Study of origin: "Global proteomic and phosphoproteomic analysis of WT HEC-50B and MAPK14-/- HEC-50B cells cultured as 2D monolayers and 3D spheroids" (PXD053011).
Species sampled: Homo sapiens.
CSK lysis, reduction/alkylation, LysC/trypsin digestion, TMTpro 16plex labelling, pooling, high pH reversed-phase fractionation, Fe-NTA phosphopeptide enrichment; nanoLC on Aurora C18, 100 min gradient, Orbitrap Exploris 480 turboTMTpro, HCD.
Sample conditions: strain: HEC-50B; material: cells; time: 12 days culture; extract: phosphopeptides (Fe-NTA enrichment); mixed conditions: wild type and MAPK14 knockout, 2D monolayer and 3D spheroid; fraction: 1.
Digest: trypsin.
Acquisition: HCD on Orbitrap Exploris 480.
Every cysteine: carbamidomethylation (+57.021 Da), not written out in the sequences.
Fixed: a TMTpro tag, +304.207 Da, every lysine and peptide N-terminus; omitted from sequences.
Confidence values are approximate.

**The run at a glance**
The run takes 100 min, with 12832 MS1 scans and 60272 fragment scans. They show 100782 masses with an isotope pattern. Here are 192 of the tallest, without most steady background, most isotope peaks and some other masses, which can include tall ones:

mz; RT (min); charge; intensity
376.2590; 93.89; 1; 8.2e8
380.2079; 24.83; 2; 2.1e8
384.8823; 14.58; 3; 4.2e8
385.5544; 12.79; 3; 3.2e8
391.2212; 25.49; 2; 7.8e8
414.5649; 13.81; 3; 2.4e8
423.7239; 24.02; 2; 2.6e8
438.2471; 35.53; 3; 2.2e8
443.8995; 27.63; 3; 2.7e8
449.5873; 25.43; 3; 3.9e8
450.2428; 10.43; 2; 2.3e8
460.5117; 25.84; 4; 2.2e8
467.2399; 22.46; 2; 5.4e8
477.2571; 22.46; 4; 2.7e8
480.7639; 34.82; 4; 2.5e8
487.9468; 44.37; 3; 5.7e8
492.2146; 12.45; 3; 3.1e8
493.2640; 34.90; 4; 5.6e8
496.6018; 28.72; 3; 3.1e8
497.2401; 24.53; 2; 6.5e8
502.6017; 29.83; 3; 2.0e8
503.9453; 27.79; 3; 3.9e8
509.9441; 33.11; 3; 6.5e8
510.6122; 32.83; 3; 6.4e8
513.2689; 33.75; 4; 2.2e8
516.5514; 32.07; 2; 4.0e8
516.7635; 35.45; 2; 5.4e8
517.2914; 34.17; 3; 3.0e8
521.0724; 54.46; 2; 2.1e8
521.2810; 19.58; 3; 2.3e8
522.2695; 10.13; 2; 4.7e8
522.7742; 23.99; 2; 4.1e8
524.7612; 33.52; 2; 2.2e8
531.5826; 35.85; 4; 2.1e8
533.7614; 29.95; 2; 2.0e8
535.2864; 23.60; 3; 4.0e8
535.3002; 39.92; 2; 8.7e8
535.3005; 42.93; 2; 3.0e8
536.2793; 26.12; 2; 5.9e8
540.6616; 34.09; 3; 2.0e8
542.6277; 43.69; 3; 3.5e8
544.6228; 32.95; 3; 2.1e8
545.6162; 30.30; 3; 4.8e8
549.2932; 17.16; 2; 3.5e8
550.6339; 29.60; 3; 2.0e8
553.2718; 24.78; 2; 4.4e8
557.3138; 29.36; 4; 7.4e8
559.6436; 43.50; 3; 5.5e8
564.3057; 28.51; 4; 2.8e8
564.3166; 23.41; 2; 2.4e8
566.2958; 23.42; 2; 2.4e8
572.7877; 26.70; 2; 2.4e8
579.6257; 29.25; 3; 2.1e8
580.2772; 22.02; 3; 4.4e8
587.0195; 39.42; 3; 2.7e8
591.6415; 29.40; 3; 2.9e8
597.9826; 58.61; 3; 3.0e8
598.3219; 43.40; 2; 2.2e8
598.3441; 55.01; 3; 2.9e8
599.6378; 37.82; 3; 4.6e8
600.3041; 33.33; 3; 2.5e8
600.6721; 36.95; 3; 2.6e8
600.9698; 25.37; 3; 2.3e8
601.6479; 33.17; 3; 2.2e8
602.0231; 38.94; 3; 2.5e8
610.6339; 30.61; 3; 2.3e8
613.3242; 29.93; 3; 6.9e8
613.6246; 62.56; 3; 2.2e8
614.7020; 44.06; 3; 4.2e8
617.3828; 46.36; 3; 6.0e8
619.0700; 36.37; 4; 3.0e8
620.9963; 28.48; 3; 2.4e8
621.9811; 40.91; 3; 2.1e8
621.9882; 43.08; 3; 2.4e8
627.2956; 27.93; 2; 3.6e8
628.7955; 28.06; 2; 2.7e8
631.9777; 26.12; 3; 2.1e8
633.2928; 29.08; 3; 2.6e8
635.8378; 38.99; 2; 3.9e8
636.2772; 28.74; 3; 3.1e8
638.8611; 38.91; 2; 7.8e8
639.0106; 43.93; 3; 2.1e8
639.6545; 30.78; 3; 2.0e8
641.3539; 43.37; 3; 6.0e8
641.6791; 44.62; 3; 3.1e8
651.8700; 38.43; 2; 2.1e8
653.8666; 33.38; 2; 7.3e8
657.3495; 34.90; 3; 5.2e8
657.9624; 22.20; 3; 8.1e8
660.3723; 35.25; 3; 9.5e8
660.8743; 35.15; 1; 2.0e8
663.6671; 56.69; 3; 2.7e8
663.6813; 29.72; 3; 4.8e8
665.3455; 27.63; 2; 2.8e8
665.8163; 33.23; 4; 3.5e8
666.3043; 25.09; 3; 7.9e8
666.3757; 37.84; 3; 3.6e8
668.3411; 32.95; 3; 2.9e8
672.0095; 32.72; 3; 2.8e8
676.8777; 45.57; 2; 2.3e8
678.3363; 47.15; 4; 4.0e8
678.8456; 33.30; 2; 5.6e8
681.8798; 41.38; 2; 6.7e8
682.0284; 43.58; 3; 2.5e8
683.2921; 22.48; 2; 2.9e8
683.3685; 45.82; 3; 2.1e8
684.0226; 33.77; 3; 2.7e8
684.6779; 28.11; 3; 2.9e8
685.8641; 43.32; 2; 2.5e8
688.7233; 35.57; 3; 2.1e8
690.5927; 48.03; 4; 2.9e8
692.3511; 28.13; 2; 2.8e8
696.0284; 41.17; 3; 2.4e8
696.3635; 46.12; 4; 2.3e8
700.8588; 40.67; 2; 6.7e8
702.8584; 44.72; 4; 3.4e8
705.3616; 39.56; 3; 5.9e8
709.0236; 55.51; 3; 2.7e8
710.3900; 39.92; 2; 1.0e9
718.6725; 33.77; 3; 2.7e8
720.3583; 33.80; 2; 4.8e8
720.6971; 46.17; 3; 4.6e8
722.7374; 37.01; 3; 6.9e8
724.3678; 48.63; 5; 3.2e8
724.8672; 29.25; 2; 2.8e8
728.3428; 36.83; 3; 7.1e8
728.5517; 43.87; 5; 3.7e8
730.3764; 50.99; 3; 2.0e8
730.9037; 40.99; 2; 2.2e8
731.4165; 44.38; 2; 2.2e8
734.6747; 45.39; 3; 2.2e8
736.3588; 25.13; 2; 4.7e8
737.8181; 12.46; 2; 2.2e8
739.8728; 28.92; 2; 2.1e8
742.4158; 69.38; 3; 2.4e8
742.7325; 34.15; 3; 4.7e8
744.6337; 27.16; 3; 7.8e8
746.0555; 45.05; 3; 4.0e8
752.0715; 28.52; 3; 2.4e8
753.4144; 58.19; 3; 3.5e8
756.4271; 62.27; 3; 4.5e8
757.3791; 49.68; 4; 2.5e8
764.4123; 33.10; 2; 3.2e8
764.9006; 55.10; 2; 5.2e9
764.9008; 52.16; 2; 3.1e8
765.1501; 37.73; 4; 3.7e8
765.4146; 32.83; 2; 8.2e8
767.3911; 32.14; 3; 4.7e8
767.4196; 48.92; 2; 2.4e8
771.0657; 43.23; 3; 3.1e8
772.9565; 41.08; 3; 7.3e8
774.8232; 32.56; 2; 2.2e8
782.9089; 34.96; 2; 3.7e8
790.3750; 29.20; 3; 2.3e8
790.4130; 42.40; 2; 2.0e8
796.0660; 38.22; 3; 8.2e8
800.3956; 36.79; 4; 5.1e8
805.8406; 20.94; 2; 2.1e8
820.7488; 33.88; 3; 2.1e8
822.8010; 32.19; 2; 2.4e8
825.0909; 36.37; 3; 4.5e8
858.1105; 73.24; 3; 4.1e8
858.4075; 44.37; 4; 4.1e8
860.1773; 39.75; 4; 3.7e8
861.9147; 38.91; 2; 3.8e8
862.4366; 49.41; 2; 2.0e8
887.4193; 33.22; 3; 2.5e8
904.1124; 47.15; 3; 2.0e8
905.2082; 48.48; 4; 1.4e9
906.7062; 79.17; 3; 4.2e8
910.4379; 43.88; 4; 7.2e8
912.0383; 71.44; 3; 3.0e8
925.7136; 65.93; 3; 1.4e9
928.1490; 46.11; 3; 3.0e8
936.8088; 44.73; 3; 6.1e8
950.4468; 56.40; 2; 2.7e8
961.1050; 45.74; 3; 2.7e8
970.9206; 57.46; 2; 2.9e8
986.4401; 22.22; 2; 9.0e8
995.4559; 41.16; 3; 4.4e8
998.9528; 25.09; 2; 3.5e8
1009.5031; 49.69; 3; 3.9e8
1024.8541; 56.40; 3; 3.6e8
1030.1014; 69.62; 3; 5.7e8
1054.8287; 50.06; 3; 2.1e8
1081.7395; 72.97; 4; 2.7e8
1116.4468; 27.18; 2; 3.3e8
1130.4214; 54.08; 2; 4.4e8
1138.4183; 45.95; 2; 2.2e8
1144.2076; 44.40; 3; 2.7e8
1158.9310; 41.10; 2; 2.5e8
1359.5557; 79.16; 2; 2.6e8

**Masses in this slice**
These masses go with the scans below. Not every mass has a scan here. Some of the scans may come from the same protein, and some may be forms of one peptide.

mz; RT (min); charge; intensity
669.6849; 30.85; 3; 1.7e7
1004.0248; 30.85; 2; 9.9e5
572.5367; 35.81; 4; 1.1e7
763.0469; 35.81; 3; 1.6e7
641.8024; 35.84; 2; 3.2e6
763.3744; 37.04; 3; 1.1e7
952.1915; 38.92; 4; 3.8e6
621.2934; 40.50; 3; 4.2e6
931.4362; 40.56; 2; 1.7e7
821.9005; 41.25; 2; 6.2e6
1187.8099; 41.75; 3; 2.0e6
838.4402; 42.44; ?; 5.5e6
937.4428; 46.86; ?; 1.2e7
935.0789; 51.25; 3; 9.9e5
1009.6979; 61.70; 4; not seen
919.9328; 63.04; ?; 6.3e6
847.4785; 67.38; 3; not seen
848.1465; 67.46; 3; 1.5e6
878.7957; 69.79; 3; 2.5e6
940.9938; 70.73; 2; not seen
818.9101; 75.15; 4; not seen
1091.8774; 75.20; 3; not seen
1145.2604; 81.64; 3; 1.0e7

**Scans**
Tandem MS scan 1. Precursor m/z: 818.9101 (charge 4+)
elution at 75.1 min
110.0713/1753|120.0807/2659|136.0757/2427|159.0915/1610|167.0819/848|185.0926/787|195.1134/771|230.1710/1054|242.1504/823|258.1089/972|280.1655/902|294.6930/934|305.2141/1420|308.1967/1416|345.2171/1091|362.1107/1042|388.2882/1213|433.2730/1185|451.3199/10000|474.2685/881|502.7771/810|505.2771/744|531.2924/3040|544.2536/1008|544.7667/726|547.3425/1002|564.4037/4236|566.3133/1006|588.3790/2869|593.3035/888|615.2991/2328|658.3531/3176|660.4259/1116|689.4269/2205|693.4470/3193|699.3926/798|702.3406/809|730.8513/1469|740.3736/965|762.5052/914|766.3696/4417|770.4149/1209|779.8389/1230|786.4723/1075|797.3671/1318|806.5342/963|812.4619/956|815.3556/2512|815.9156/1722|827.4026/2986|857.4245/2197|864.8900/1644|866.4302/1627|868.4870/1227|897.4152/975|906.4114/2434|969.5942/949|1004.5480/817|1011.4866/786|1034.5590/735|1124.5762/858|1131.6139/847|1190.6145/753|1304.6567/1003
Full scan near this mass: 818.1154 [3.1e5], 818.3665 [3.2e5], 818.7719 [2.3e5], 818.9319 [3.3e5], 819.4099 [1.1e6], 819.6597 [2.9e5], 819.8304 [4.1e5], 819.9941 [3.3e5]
Peak labels: {"immonium F": 120.08, "cleaved tag": 305.21, "int. LPP": 308.20, "int. PPS(+79.97)": 362.11, "b1": 433.27, "y4": 474.27, "y11-H3PO4(2+)": 566.31, "b2": 593.30, "y11(2+)": 615.30, "y6": 658.35, "b3": 740.37, "b4": 827.40, "y8": 868.49, "b6": 1011.49, "y10-H3PO4": 1034.56, "b7": 1124.58, "y11-H3PO4": 1131.61}
Plausible peptides:
* QCFSPSLQSFVSSNGLPPS(+79.97)PIPSPTTR 0.90
From: PPP2R1A-PPP2R2A-interacting phosphatase regulator 1 (PABIR1, Q96E09)

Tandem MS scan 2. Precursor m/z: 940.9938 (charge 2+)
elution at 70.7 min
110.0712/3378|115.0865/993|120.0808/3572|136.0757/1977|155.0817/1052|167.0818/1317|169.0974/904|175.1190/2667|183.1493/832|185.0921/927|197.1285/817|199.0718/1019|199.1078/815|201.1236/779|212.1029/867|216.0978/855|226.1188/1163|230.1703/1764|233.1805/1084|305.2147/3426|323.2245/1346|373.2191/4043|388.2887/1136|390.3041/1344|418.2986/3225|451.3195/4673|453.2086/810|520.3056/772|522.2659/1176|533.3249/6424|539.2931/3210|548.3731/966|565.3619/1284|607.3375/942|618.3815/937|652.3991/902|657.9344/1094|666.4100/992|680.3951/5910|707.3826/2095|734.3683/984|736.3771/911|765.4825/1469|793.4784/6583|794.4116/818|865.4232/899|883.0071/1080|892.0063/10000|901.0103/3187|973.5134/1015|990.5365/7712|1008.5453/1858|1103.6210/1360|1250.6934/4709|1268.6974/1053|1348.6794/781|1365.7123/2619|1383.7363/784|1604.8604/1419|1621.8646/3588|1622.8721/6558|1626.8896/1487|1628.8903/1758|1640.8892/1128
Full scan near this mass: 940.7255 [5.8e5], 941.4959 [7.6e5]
Peak labels: {"immonium F": 120.08, "int. SP-H2O": 167.08, "int. PA": 169.10, "y1": 175.12, "int. SP": 185.09, "int. PV": 197.13, "int. PT": 199.11, "cleaved tag": 305.21, "y3": 373.22, "a1": 390.30, "b1": 418.30, "b2": 533.32, "y5-H3PO4": 539.29, "a3": 652.40, "b3": 680.40, "y7-H3PO4": 707.38, "a4": 765.48, "b4": 793.48, "y8-H3PO4": 794.41, "precursor-H3PO4(2+)": 892.01, "y10-H3PO4": 990.54, "y11-H3PO4": 1103.62, "y12-H3PO4": 1250.69, "y13-H3PO4": 1365.71}
Plausible peptides:
* IDFIPVSPAPS(+79.97)PTR 0.98
From: PPP2R1A-PPP2R2A-interacting phosphatase regulator 1 (PABIR1, Q96E09)

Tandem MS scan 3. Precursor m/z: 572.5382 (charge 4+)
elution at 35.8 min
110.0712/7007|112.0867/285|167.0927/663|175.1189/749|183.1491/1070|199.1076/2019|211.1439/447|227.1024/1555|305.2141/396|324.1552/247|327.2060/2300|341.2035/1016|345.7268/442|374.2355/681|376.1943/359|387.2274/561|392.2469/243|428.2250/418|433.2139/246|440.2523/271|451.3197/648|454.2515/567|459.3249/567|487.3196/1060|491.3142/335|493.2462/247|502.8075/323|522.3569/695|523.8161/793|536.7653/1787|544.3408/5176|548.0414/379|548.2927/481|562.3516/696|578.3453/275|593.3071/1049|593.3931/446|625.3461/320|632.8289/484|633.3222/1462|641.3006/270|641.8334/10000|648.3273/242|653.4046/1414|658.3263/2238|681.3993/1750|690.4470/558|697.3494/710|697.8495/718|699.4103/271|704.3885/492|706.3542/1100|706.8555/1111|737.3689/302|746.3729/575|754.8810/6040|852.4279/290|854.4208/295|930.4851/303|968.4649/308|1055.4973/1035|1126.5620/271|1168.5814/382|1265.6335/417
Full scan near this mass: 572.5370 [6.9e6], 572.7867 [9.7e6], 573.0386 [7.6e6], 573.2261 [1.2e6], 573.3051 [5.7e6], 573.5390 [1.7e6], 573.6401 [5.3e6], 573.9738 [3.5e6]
Peak labels: {"immonium H": 110.07, "immonium R-NH3": 112.09, "y1": 175.12, "int. PL-CO": 183.15, "int. PE-CO": 199.11, "int. PL": 211.14, "int. PE": 227.10, "cleaved tag": 305.21, "int. PEP": 324.16, "b4-H3PO4(2+)": 341.20, "y3": 376.19, "y12(3+)": 428.23, "y4": 433.21, "b6-H3PO4(2+)": 454.25, "b2-H3PO4": 487.32, "y9(2+)": 493.25, "y10(2+)": 536.77, "b3-H3PO4": 544.34, "precursor-H3PO4(4+)": 548.04, "precursor-H3PO4(4+) 13C": 548.29, "y11(2+)": 593.31, "y12-H2O(2+)": 632.83, "y12-NH3(2+)": 633.32, "y6-NH3": 641.30, "y12(2+)": 641.83, "y6": 658.33, "b4-H3PO4": 681.40, "y13-H2O(2+)": 697.35, "y13-H2O(2+) 13C": 697.85, "y13(2+)": 706.35, "y13(2+) 13C": 706.86, "y14-NH3(2+)": 746.37, "y14(2+)": 754.88, "y8-NH3": 854.42, "y9-NH3": 968.46, "y10-NH3": 1055.50, "y11-NH3": 1168.58, "y12-NH3": 1265.63}
Plausible peptides:
* S(+79.97)LGHPEPLSNGRPQGNSR 0.99
From: Presenilin-1 (PSEN1, P49768)

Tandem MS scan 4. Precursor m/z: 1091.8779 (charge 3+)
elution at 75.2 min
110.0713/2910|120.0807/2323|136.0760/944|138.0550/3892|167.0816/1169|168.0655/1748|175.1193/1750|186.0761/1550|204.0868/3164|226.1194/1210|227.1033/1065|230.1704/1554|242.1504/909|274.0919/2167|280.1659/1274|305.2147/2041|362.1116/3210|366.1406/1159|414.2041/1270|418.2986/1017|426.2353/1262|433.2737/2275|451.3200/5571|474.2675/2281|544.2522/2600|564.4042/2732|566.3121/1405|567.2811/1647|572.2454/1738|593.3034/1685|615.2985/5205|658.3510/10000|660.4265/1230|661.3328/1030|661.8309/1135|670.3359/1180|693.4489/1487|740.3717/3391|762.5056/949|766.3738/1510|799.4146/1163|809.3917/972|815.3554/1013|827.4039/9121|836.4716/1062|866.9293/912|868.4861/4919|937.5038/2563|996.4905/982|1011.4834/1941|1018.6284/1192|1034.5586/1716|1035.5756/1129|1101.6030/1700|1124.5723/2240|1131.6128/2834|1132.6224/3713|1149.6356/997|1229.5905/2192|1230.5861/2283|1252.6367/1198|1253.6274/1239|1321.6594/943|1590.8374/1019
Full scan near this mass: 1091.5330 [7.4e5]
Peak labels: {"immonium F": 120.08, "y1": 175.12, "int. LQ": 242.15, "cleaved tag": 305.21, "int. PPS(+79.97)": 362.11, "y8-NH3(2+)": 426.24, "b1": 433.27, "y4": 474.27, "y11-H3PO4(2+)": 566.31, "int. PPS(+79.97)PI": 572.25, "b2": 593.30, "y11(2+)": 615.30, "y6": 658.35, "b3": 740.37, "a4": 799.41, "b4-H2O": 809.39, "b4": 827.40, "y8": 868.49, "y9-H3PO4": 937.50, "b6": 1011.48, "y10-H3PO4": 1034.56, "b7": 1124.57, "y11-H3PO4": 1131.61, "y11-H3PO4 13C": 1132.62, "y11": 1229.59, "y11 13C": 1230.59, "b8": 1252.64, "b9-H2O": 1321.66}
Plausible peptides:
* QCFSPSLQSFVSSNGLPPS(+79.97)PIPSPTTR as its M+1 isotope 0.70
* QCFSPSLQSFVSSN(+0.98)GLPPS(+79.97)PIPSPTTR 0.30
From: PPP2R1A-PPP2R2A-interacting phosphatase regulator 1 (PABIR1, Q96E09)

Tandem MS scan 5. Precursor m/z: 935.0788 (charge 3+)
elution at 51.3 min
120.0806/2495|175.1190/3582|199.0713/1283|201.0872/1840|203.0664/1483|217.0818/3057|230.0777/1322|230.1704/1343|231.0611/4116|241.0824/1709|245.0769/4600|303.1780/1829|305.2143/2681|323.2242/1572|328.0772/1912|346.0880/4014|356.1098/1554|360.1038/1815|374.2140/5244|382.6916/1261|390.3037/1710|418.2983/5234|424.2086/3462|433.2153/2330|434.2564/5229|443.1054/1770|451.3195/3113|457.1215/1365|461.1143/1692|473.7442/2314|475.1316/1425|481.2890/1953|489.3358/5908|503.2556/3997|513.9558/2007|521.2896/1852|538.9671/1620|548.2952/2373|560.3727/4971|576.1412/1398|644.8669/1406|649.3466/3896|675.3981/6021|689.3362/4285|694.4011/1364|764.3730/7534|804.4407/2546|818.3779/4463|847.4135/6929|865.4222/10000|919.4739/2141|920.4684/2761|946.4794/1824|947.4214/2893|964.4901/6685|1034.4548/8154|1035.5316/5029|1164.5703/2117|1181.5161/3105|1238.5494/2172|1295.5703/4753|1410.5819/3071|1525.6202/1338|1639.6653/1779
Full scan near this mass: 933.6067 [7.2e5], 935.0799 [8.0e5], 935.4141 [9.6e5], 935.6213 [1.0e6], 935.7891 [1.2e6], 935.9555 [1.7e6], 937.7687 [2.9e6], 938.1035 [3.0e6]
Peak labels: {"immonium F": 120.08, "y1": 175.12, "int. DT-H2O": 199.07, "int. AE": 201.09, "int. DD-CO": 203.07, "int. DT": 217.08, "int. ND": 230.08, "int. DD": 231.06, "y2": 303.18, "cleaved tag": 305.21, "y3": 374.21, "b1": 434.26, "y4": 503.26, "b2": 521.29, "b3": 649.35, "y5": 689.34, "b4": 764.37, "y6": 818.38, "b5-H2O": 847.41, "b5": 865.42, "b6-H2O": 946.48, "y7": 947.42, "b6": 964.49, "y8": 1034.45, "b7": 1035.53, "b8": 1164.57, "y9": 1181.52, "y10": 1238.55, "y11": 1295.57, "y12": 1410.58, "y13": 1525.62, "y14": 1639.67}
Plausible peptides:
* ESQDTVAENDDGGFSEEWEAQR 0.99
From: Presenilin-1 (PSEN1, P49768)

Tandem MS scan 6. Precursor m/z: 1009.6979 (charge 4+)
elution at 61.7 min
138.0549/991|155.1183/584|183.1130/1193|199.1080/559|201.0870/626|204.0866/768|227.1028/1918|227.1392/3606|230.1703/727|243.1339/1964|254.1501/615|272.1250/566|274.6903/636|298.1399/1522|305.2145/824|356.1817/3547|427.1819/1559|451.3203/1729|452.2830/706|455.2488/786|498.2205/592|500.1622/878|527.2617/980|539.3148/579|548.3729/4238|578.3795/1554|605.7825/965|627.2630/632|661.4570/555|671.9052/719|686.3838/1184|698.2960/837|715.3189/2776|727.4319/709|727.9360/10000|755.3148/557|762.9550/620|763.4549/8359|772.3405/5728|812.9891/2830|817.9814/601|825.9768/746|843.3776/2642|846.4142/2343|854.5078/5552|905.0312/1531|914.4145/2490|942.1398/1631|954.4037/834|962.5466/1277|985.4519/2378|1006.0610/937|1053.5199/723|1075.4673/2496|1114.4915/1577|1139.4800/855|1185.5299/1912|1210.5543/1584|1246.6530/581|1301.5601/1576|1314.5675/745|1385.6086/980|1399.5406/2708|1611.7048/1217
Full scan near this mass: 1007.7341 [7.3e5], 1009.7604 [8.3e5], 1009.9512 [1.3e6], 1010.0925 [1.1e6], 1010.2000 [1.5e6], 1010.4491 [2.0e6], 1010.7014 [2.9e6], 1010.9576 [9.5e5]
Peak labels: nothing assigned
Plausible peptides: unknown

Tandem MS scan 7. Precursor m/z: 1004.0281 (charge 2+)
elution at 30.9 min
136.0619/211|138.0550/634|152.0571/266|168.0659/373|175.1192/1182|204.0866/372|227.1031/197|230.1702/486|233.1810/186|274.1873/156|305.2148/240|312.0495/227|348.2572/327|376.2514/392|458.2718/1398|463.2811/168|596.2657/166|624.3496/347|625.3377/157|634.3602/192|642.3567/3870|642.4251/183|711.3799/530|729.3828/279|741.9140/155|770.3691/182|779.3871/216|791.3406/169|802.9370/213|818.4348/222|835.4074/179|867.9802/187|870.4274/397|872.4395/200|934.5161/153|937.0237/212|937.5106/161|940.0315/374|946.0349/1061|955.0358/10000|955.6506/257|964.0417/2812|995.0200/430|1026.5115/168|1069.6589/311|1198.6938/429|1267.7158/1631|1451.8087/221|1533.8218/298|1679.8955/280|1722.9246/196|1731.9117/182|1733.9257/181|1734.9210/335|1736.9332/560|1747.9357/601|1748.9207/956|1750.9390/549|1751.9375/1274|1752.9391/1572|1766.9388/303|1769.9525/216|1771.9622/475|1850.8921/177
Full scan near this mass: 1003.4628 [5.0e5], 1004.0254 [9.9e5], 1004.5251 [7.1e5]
Peak labels: {"y1": 175.12, "y2": 274.19, "cleaved tag": 305.21, "a1": 348.26, "b1": 376.25, "y4": 458.27, "b2": 463.28, "y6-H2O": 624.35, "b7-H3PO4(2+)": 634.36, "y6": 642.36, "y7-H3PO4": 711.38, "y7-H2O": 791.34, "b12-H3PO4(2+)": 867.98, "precursor-H3PO4(2+)": 955.04, "precursor-H2O(2+)": 995.02, "b5": 1069.66, "b6": 1198.69, "b7-H3PO4": 1267.72, "b9-H3PO4": 1451.81, "y12-H3PO4": 1533.82}
Plausible peptides:
* ASSSKES(+79.97)PSPSVR 0.99
From: Coiled-coil and C2 domain-containing protein 1B (CC2D1B, Q5T0F9)

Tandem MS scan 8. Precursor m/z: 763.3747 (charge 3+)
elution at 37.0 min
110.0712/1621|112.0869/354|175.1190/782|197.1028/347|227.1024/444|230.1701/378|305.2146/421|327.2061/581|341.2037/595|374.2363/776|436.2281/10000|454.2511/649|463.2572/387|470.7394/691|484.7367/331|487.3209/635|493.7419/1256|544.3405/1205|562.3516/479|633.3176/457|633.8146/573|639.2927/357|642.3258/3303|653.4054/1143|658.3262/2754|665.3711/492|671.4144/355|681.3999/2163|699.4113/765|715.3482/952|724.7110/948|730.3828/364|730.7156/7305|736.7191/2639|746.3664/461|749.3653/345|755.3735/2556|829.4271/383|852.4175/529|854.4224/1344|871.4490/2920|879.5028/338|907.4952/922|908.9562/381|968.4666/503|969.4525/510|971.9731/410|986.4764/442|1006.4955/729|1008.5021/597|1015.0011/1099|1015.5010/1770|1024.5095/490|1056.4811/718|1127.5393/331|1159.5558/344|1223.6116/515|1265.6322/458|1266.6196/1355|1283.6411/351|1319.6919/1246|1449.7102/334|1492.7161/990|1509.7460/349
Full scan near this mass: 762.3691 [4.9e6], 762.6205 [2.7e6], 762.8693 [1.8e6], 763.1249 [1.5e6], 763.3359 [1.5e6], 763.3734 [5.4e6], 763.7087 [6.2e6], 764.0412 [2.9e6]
Against scan 3, the neutral mass is about 0.98 Da heavier. The peaks in common include that scan's y1 and y6. Shifted by that mass, divided by the ion's charge: that scan's y9(2+) to 493.74.
Peak labels: {"immonium H": 110.07, "immonium R-NH3": 112.09, "y1": 175.12, "int. PE": 227.10, "cleaved tag": 305.21, "b4-H2O(2+)": 341.20, "y8(2+)": 436.23, "b6-H2O(2+)": 454.25, "b6(2+)": 463.26, "y9-H2O(2+)": 484.74, "b2-H2O": 487.32, "y9(2+)": 493.74, "b3-H2O": 544.34, "b3": 562.35, "y12-H3PO4(2+)": 633.32, "y12-H3PO4(2+) 13C": 633.81, "y6": 658.33, "a4": 671.41, "b4-H2O": 681.40, "b4": 699.41, "precursor-H3PO4(3+)": 730.72, "y14-H3PO4(2+)": 746.37, "y8-NH3": 854.42, "y8": 871.45, "b6-H2O": 907.50, "y9-H2O": 968.47, "y9-NH3": 969.45, "y9": 986.48, "y12-H3PO4": 1265.63, "b10-H3PO4": 1319.69}
Plausible peptides:
* SLGHPEPLS(+79.97)N(+0.98)GRPQGNSR 0.55
* another sequence or form 0.45
From: Presenilin-1 (PSEN1, P49768), if the peptide is right

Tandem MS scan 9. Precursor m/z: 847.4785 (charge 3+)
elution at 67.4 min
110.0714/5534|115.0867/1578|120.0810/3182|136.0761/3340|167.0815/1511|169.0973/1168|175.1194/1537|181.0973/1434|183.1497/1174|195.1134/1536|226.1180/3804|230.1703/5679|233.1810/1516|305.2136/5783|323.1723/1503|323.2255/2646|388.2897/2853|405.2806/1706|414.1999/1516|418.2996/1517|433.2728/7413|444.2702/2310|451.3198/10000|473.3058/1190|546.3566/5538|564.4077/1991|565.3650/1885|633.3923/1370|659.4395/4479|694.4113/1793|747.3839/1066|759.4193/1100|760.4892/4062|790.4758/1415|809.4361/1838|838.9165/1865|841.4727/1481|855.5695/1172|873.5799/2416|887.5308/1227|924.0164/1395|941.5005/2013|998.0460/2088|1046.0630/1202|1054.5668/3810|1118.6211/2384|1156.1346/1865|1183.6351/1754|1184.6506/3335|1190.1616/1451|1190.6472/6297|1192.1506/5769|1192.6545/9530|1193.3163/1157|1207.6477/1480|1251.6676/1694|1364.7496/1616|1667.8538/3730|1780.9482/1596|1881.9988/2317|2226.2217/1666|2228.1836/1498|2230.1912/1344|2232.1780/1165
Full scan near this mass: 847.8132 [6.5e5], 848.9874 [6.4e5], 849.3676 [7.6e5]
Peak labels: {"cleaved tag": 305.21, "a1": 405.28, "b1": 433.27, "y1": 451.32, "b2": 546.36, "y2": 565.37, "b3": 659.44, "y3": 694.41, "y10(2+)": 747.38, "b4": 760.49, "y4": 809.44, "precursor-H2O(3+)": 841.47, "b5-H2O": 855.57, "b5": 873.58, "b14(2+)": 924.02, "y14(2+)": 941.50, "y15(2+)": 998.05, "y16-NH3(2+)": 1046.06, "y16(2+)": 1054.57, "y8": 1251.67, "y9": 1364.75, "y12": 1667.85, "y13": 1780.95, "y14": 1882.00}
Plausible peptides:
* QLLTLSSELSQARDENK 0.99
From: Ezrin (EZR, P15311)

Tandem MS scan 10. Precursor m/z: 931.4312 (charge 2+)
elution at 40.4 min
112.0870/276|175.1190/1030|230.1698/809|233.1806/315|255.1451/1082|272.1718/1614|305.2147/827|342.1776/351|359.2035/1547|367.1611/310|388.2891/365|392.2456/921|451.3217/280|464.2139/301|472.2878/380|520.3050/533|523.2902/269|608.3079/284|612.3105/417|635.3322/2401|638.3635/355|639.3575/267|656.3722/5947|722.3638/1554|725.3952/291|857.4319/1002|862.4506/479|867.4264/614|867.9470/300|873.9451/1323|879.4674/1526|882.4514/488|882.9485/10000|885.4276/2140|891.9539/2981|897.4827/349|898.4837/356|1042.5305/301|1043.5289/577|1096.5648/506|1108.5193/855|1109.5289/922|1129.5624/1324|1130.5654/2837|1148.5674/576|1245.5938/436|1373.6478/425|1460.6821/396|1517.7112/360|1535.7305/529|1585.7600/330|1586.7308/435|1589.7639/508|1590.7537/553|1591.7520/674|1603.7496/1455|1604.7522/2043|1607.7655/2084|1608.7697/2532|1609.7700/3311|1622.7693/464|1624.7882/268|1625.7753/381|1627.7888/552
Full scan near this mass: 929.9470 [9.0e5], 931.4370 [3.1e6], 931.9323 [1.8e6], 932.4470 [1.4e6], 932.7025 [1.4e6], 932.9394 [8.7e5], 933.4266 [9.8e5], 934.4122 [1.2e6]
Peak labels: {"immonium R-NH3": 112.09, "y1": 175.12, "y2-NH3": 255.15, "y2": 272.17, "cleaved tag": 305.21, "y3-NH3": 342.18, "y3": 359.20, "b1": 392.25, "y4": 472.29, "b2": 520.31, "b3": 635.33, "y6-H2O": 638.36, "y6": 656.37, "b4": 722.36, "y7-H3PO4": 725.40, "a5": 857.43, "y9-H3PO4": 879.47, "precursor-H3PO4(2+)": 882.45, "b5": 885.43, "y10-H3PO4": 1042.53, "b8-H3PO4": 1108.52, "b8-H3PO4 13C": 1109.53, "y11-H3PO4": 1129.56, "b13-H3PO4": 1589.76, "b13-H3PO4 13C": 1590.75, "b13-H3PO4 13C2": 1591.75}
Plausible peptides:
* SQDSYPGS(+79.97)PSLSPR 0.90
From: Ran-binding protein 10 (RANBP10, Q6VN20)

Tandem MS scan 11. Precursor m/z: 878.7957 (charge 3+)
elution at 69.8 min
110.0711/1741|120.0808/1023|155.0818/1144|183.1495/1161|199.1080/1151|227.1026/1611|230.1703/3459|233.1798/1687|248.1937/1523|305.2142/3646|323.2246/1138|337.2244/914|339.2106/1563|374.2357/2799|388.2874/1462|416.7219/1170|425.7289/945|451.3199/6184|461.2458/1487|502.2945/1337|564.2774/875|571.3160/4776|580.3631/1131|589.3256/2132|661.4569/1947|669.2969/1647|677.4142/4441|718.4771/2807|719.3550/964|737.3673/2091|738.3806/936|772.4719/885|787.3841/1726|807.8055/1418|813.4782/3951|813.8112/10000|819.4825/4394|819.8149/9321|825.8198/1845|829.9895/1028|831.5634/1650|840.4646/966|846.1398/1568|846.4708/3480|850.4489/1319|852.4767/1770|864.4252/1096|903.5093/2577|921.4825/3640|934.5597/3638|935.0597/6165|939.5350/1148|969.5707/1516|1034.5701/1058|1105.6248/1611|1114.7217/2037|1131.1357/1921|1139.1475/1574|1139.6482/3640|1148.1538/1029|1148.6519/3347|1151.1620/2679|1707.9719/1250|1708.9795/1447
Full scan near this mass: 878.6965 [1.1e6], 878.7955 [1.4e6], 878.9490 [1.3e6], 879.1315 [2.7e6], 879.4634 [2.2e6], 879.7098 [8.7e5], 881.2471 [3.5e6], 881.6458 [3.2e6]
Peak labels: {"cleaved tag": 305.21, "y1": 451.32, "b2-H3PO4": 502.29, "y3": 661.46, "b3-H3PO4": 669.30, "y4": 718.48, "y11(2+)": 772.47, "y5": 831.56, "precursor-H3PO4(3+)": 846.14, "precursor-H3PO4(3+) 13C": 846.47, "y14(2+)": 934.56, "y14(2+) 13C": 935.06, "y8": 1114.72}
Plausible peptides:
* S(+79.97)QS(+79.97)PINCIRPSVLGPLK 0.99
From: PPP2R1A-PPP2R2A-interacting phosphatase regulator 1 (PABIR1, Q96E09)

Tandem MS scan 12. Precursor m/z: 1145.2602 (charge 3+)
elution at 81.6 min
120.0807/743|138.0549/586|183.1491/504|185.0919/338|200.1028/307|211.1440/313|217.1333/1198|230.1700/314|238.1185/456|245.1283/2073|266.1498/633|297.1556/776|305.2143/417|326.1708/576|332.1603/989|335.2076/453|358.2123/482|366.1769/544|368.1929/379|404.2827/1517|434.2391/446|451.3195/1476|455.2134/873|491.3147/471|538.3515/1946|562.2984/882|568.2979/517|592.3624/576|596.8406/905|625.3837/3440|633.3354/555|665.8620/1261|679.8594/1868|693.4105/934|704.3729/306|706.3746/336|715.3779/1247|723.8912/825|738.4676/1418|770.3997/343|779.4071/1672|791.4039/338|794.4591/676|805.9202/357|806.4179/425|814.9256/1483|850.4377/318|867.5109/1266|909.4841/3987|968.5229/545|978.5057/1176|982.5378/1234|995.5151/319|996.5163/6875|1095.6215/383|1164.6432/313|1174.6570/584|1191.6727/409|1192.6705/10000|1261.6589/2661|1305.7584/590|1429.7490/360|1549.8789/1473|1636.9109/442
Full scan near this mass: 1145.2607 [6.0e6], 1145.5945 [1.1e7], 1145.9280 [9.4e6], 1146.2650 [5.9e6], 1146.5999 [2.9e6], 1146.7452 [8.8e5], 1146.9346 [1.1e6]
Peak labels: {"immonium F": 120.08, "int. IP-CO": 183.15, "int. SP": 185.09, "int. AQ": 200.10, "int. IP": 211.14, "int. PF-CO": 217.13, "int. PF": 245.13, "int. PAQ": 297.16, "cleaved tag": 305.21, "int. PLD": 326.17, "int. SPF": 332.16, "int. PFI": 358.21, "int. PAQA": 368.19, "b1": 404.28, "y1": 451.32, "int. PLDE": 455.21, "b2": 491.31, "y2": 538.35, "int. PLDEL": 568.30, "b3": 592.36, "y8(2+)": 596.84, "y3": 625.38, "b4": 693.41, "y4": 738.47, "b5": 794.46, "y5": 867.51, "b6": 909.48, "a7": 968.52, "b7-H2O": 978.51, "y6": 982.54, "b7": 996.52, "y7": 1095.62, "y8-H2O": 1174.66, "y8": 1192.67, "b10-H3PO4": 1261.66, "y9": 1305.76, "b12-H3PO4": 1429.75, "y11": 1549.88, "y12": 1636.91}
Plausible peptides:
* VSTTTDSPVS(+79.97)PAQAASPFIPLDELSSK 0.98
From: PPP2R1A-PPP2R2A-interacting phosphatase regulator 1 (PABIR1, Q96E09)

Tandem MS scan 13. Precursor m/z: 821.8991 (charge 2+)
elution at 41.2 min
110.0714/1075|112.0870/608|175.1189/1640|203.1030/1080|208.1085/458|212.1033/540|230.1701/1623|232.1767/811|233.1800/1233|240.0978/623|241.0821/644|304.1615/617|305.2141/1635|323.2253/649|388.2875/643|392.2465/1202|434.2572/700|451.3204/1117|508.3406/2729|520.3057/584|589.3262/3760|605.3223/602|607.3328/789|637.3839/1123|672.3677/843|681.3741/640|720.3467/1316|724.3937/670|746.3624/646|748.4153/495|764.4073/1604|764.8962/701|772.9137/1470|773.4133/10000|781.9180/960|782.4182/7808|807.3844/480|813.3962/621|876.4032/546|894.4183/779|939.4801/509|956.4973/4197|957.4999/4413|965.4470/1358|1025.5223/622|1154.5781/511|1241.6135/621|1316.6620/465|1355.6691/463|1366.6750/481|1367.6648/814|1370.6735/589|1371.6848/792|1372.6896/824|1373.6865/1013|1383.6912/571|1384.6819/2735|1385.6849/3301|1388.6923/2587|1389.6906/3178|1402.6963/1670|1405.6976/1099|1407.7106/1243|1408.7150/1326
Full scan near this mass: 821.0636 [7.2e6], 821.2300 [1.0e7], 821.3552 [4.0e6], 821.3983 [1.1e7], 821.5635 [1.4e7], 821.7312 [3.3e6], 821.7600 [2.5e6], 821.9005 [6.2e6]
Peak labels: {"immonium R-NH3": 112.09, "y2": 203.10, "cleaved tag": 305.21, "b1": 392.25, "b2": 520.31, "b3-H3PO4": 589.33, "y6": 746.36, "precursor-H3PO4(2+)": 772.91, "precursor-NH3(2+)": 813.40, "y8-NH3": 939.48, "y8": 956.50, "y8 13C": 957.50, "y9-H3PO4": 1025.52}
Plausible peptides:
* SQS(+79.97)PINCIRPS 0.99
From: PPP2R1A-PPP2R2A-interacting phosphatase regulator 1 (PABIR1, Q96E09)

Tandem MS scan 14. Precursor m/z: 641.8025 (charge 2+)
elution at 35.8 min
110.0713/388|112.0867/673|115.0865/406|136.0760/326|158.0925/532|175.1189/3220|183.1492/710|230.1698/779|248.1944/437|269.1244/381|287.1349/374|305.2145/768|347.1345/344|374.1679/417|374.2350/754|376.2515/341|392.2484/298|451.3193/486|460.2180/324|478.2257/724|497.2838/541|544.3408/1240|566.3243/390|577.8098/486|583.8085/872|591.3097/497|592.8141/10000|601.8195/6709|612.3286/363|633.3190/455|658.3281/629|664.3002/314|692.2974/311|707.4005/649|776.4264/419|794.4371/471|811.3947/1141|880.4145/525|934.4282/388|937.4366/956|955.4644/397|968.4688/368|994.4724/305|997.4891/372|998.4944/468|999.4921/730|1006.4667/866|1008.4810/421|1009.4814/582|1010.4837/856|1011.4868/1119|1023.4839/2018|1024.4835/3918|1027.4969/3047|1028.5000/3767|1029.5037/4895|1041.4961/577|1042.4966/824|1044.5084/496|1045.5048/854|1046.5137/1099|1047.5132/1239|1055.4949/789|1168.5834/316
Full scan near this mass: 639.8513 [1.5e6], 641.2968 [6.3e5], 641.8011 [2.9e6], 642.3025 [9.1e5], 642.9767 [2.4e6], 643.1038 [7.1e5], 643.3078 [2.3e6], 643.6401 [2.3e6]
Peak labels: {"immonium R-NH3": 112.09, "immonium Y": 136.08, "y1-NH3": 158.09, "y1": 175.12, "y2-NH3": 287.13, "cleaved tag": 305.21, "y3-NH3": 374.17, "y4-H2O": 460.22, "y4": 478.23, "y5": 591.31, "precursor-H3PO4(2+)": 592.81, "a3": 664.30, "b3": 692.30, "b4-H3PO4": 707.40, "b5-H3PO4": 794.44, "y7": 811.39}
Plausible peptides:
* S(+79.97)GYLSSER 0.99
From: Ezrin (EZR, P15311)

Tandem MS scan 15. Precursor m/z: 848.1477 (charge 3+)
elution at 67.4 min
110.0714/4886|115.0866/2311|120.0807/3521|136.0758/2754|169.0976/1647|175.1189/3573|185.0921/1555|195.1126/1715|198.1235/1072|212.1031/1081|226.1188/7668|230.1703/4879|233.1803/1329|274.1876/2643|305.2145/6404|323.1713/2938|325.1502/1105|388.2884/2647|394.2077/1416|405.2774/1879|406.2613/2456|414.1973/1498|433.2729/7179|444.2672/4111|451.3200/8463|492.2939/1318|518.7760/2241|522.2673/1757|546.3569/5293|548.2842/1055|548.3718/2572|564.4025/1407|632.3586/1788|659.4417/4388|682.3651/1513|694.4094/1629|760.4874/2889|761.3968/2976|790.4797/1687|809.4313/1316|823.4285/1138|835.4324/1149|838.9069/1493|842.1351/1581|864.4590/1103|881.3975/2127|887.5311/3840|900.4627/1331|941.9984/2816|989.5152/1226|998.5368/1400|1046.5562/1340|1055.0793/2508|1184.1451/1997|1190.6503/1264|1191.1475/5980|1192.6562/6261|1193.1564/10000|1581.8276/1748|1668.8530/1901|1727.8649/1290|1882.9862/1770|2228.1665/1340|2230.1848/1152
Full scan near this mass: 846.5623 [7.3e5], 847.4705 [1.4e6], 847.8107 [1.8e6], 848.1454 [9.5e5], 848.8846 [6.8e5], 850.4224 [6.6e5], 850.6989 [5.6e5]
Peak labels: {"cleaved tag": 305.21, "a1": 405.28, "b1": 433.27, "y1": 451.32, "b2": 546.36, "b3": 659.44, "y3": 694.41, "b4": 760.49, "y4": 809.43, "y15-NH3(2+)": 989.52}
Plausible peptides:
* QLLTLSSELSQARDENK as its M+2 isotope 0.90
From: Ezrin (EZR, P15311)

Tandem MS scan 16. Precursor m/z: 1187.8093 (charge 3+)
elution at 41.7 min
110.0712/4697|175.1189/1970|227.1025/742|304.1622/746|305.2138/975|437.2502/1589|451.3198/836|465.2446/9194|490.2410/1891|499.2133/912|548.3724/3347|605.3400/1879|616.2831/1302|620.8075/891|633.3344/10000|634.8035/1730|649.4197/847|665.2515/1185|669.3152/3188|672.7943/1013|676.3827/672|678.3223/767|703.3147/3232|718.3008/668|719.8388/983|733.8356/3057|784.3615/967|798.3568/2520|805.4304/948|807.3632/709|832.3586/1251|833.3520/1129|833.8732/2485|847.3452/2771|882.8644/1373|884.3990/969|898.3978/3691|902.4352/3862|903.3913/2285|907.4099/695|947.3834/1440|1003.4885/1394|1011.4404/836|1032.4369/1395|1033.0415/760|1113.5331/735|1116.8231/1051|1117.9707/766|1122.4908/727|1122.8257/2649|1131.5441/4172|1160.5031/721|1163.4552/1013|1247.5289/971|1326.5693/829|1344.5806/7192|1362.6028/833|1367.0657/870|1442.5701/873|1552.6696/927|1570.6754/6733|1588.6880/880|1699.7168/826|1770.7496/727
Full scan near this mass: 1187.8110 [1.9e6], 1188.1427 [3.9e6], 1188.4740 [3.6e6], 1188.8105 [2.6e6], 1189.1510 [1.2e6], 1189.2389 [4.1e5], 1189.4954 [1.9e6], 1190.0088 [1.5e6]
Peak labels: {"immonium H": 110.07, "y1": 175.12, "int. EP": 227.10, "y2": 304.16, "cleaved tag": 305.21, "a1": 437.25, "b1": 465.24, "y3": 490.24, "int. PGDTQ": 499.21, "a3": 605.34, "y5-H3PO4": 616.28, "b3": 633.33, "b9(2+)": 634.80, "b10-H3PO4(2+)": 669.32, "y12-H3PO4(2+)": 672.79, "y6-H3PO4": 703.31, "b10(2+)": 718.30, "b11-H3PO4(2+)": 733.84, "b12-H3PO4(2+)": 798.36, "y7-H3PO4": 832.36, "b13-H3PO4(2+)": 833.87, "b12(2+)": 847.35, "b13(2+)": 882.86, "b14-H3PO4(2+)": 898.40, "b6": 902.44, "y8-H3PO4": 903.39, "b14(2+)": 947.38, "b7": 1003.49, "b16-H3PO4(2+)": 1011.44, "y9-H3PO4": 1032.44, "b8-H2O": 1113.53, "b8": 1131.54, "y10-H3PO4": 1160.50, "y11-H3PO4": 1247.53, "y12-H3PO4": 1344.58, "y12": 1442.57, "y14-H3PO4": 1570.68, "y15-H3PO4": 1699.72, "y16-H3PO4": 1770.75}
Plausible peptides:
* CPAPGDTQHS(+79.97)EEAEPEPSQEAESGS(+79.97)WER 0.95
From: Mucin-5AC (MUC5AC, P98088)

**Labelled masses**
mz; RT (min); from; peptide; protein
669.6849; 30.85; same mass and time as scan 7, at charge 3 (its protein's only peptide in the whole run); ASSSKES(+79.97)PSPSVR; CC2D1B (rests on one peptide)
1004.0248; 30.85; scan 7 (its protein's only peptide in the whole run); ASSSKES(+79.97)PSPSVR; CC2D1B (rests on one peptide)
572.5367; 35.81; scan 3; S(+79.97)LGHPEPLSNGRPQGNSR; PSEN1
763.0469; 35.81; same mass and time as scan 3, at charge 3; S(+79.97)LGHPEPLSNGRPQGNSR; PSEN1
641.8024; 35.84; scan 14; S(+79.97)GYLSSER; EZR
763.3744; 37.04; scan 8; SLGHPEPLS(+79.97)N(+0.98)GRPQGNSR (uncertain); PSEN1, if the peptide is right
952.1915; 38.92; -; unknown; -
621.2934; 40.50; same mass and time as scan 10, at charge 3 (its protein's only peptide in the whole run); SQDSYPGS(+79.97)PSLSPR; RANBP10 (rests on one peptide)
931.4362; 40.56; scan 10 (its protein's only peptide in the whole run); SQDSYPGS(+79.97)PSLSPR; RANBP10 (rests on one peptide)
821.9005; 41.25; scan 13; SQS(+79.97)PINCIRPS; PABIR1
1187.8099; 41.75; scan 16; CPAPGDTQHS(+79.97)EEAEPEPSQEAESGS(+79.97)WER; MUC5AC
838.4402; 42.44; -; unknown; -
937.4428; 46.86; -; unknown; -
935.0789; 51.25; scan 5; ESQDTVAENDDGGFSEEWEAQR; PSEN1
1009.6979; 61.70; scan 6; unknown; -
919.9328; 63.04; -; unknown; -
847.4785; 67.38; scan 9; QLLTLSSELSQARDENK; EZR
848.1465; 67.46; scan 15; QLLTLSSELSQARDENK as its M+2 isotope; EZR
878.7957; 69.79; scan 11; S(+79.97)QS(+79.97)PINCIRPSVLGPLK; PABIR1
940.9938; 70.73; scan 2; IDFIPVSPAPS(+79.97)PTR; PABIR1
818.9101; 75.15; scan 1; QCFSPSLQSFVSSNGLPPS(+79.97)PIPSPTTR; PABIR1
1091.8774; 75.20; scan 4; QCFSPSLQSFVSSNGLPPS(+79.97)PIPSPTTR as its M+1 isotope (uncertain); PABIR1
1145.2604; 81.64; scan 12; VSTTTDSPVS(+79.97)PAQAASPFIPLDELSSK; PABIR1

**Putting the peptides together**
- Scans 1, 2, 4, 11, 12 and 13: 5 peptides of PPP2R1A-PPP2R2A-interacting phosphatase regulator 1 (PABIR1, Q96E09). These scans cover residues 137-150, 155-181, 187-203 and 261-287 of its 287 residues.
- Scans 3 and 5: 2 peptides of Presenilin-1 (PSEN1, P49768). These scans cover residues 43-60 and 323-344 of its 467 residues. Scan 8 may belong here too.
- Scans 9, 14 and 15: 2 peptides of Ezrin (EZR, P15311). These scans cover residues 144-151 and 530-546 of its 586 residues.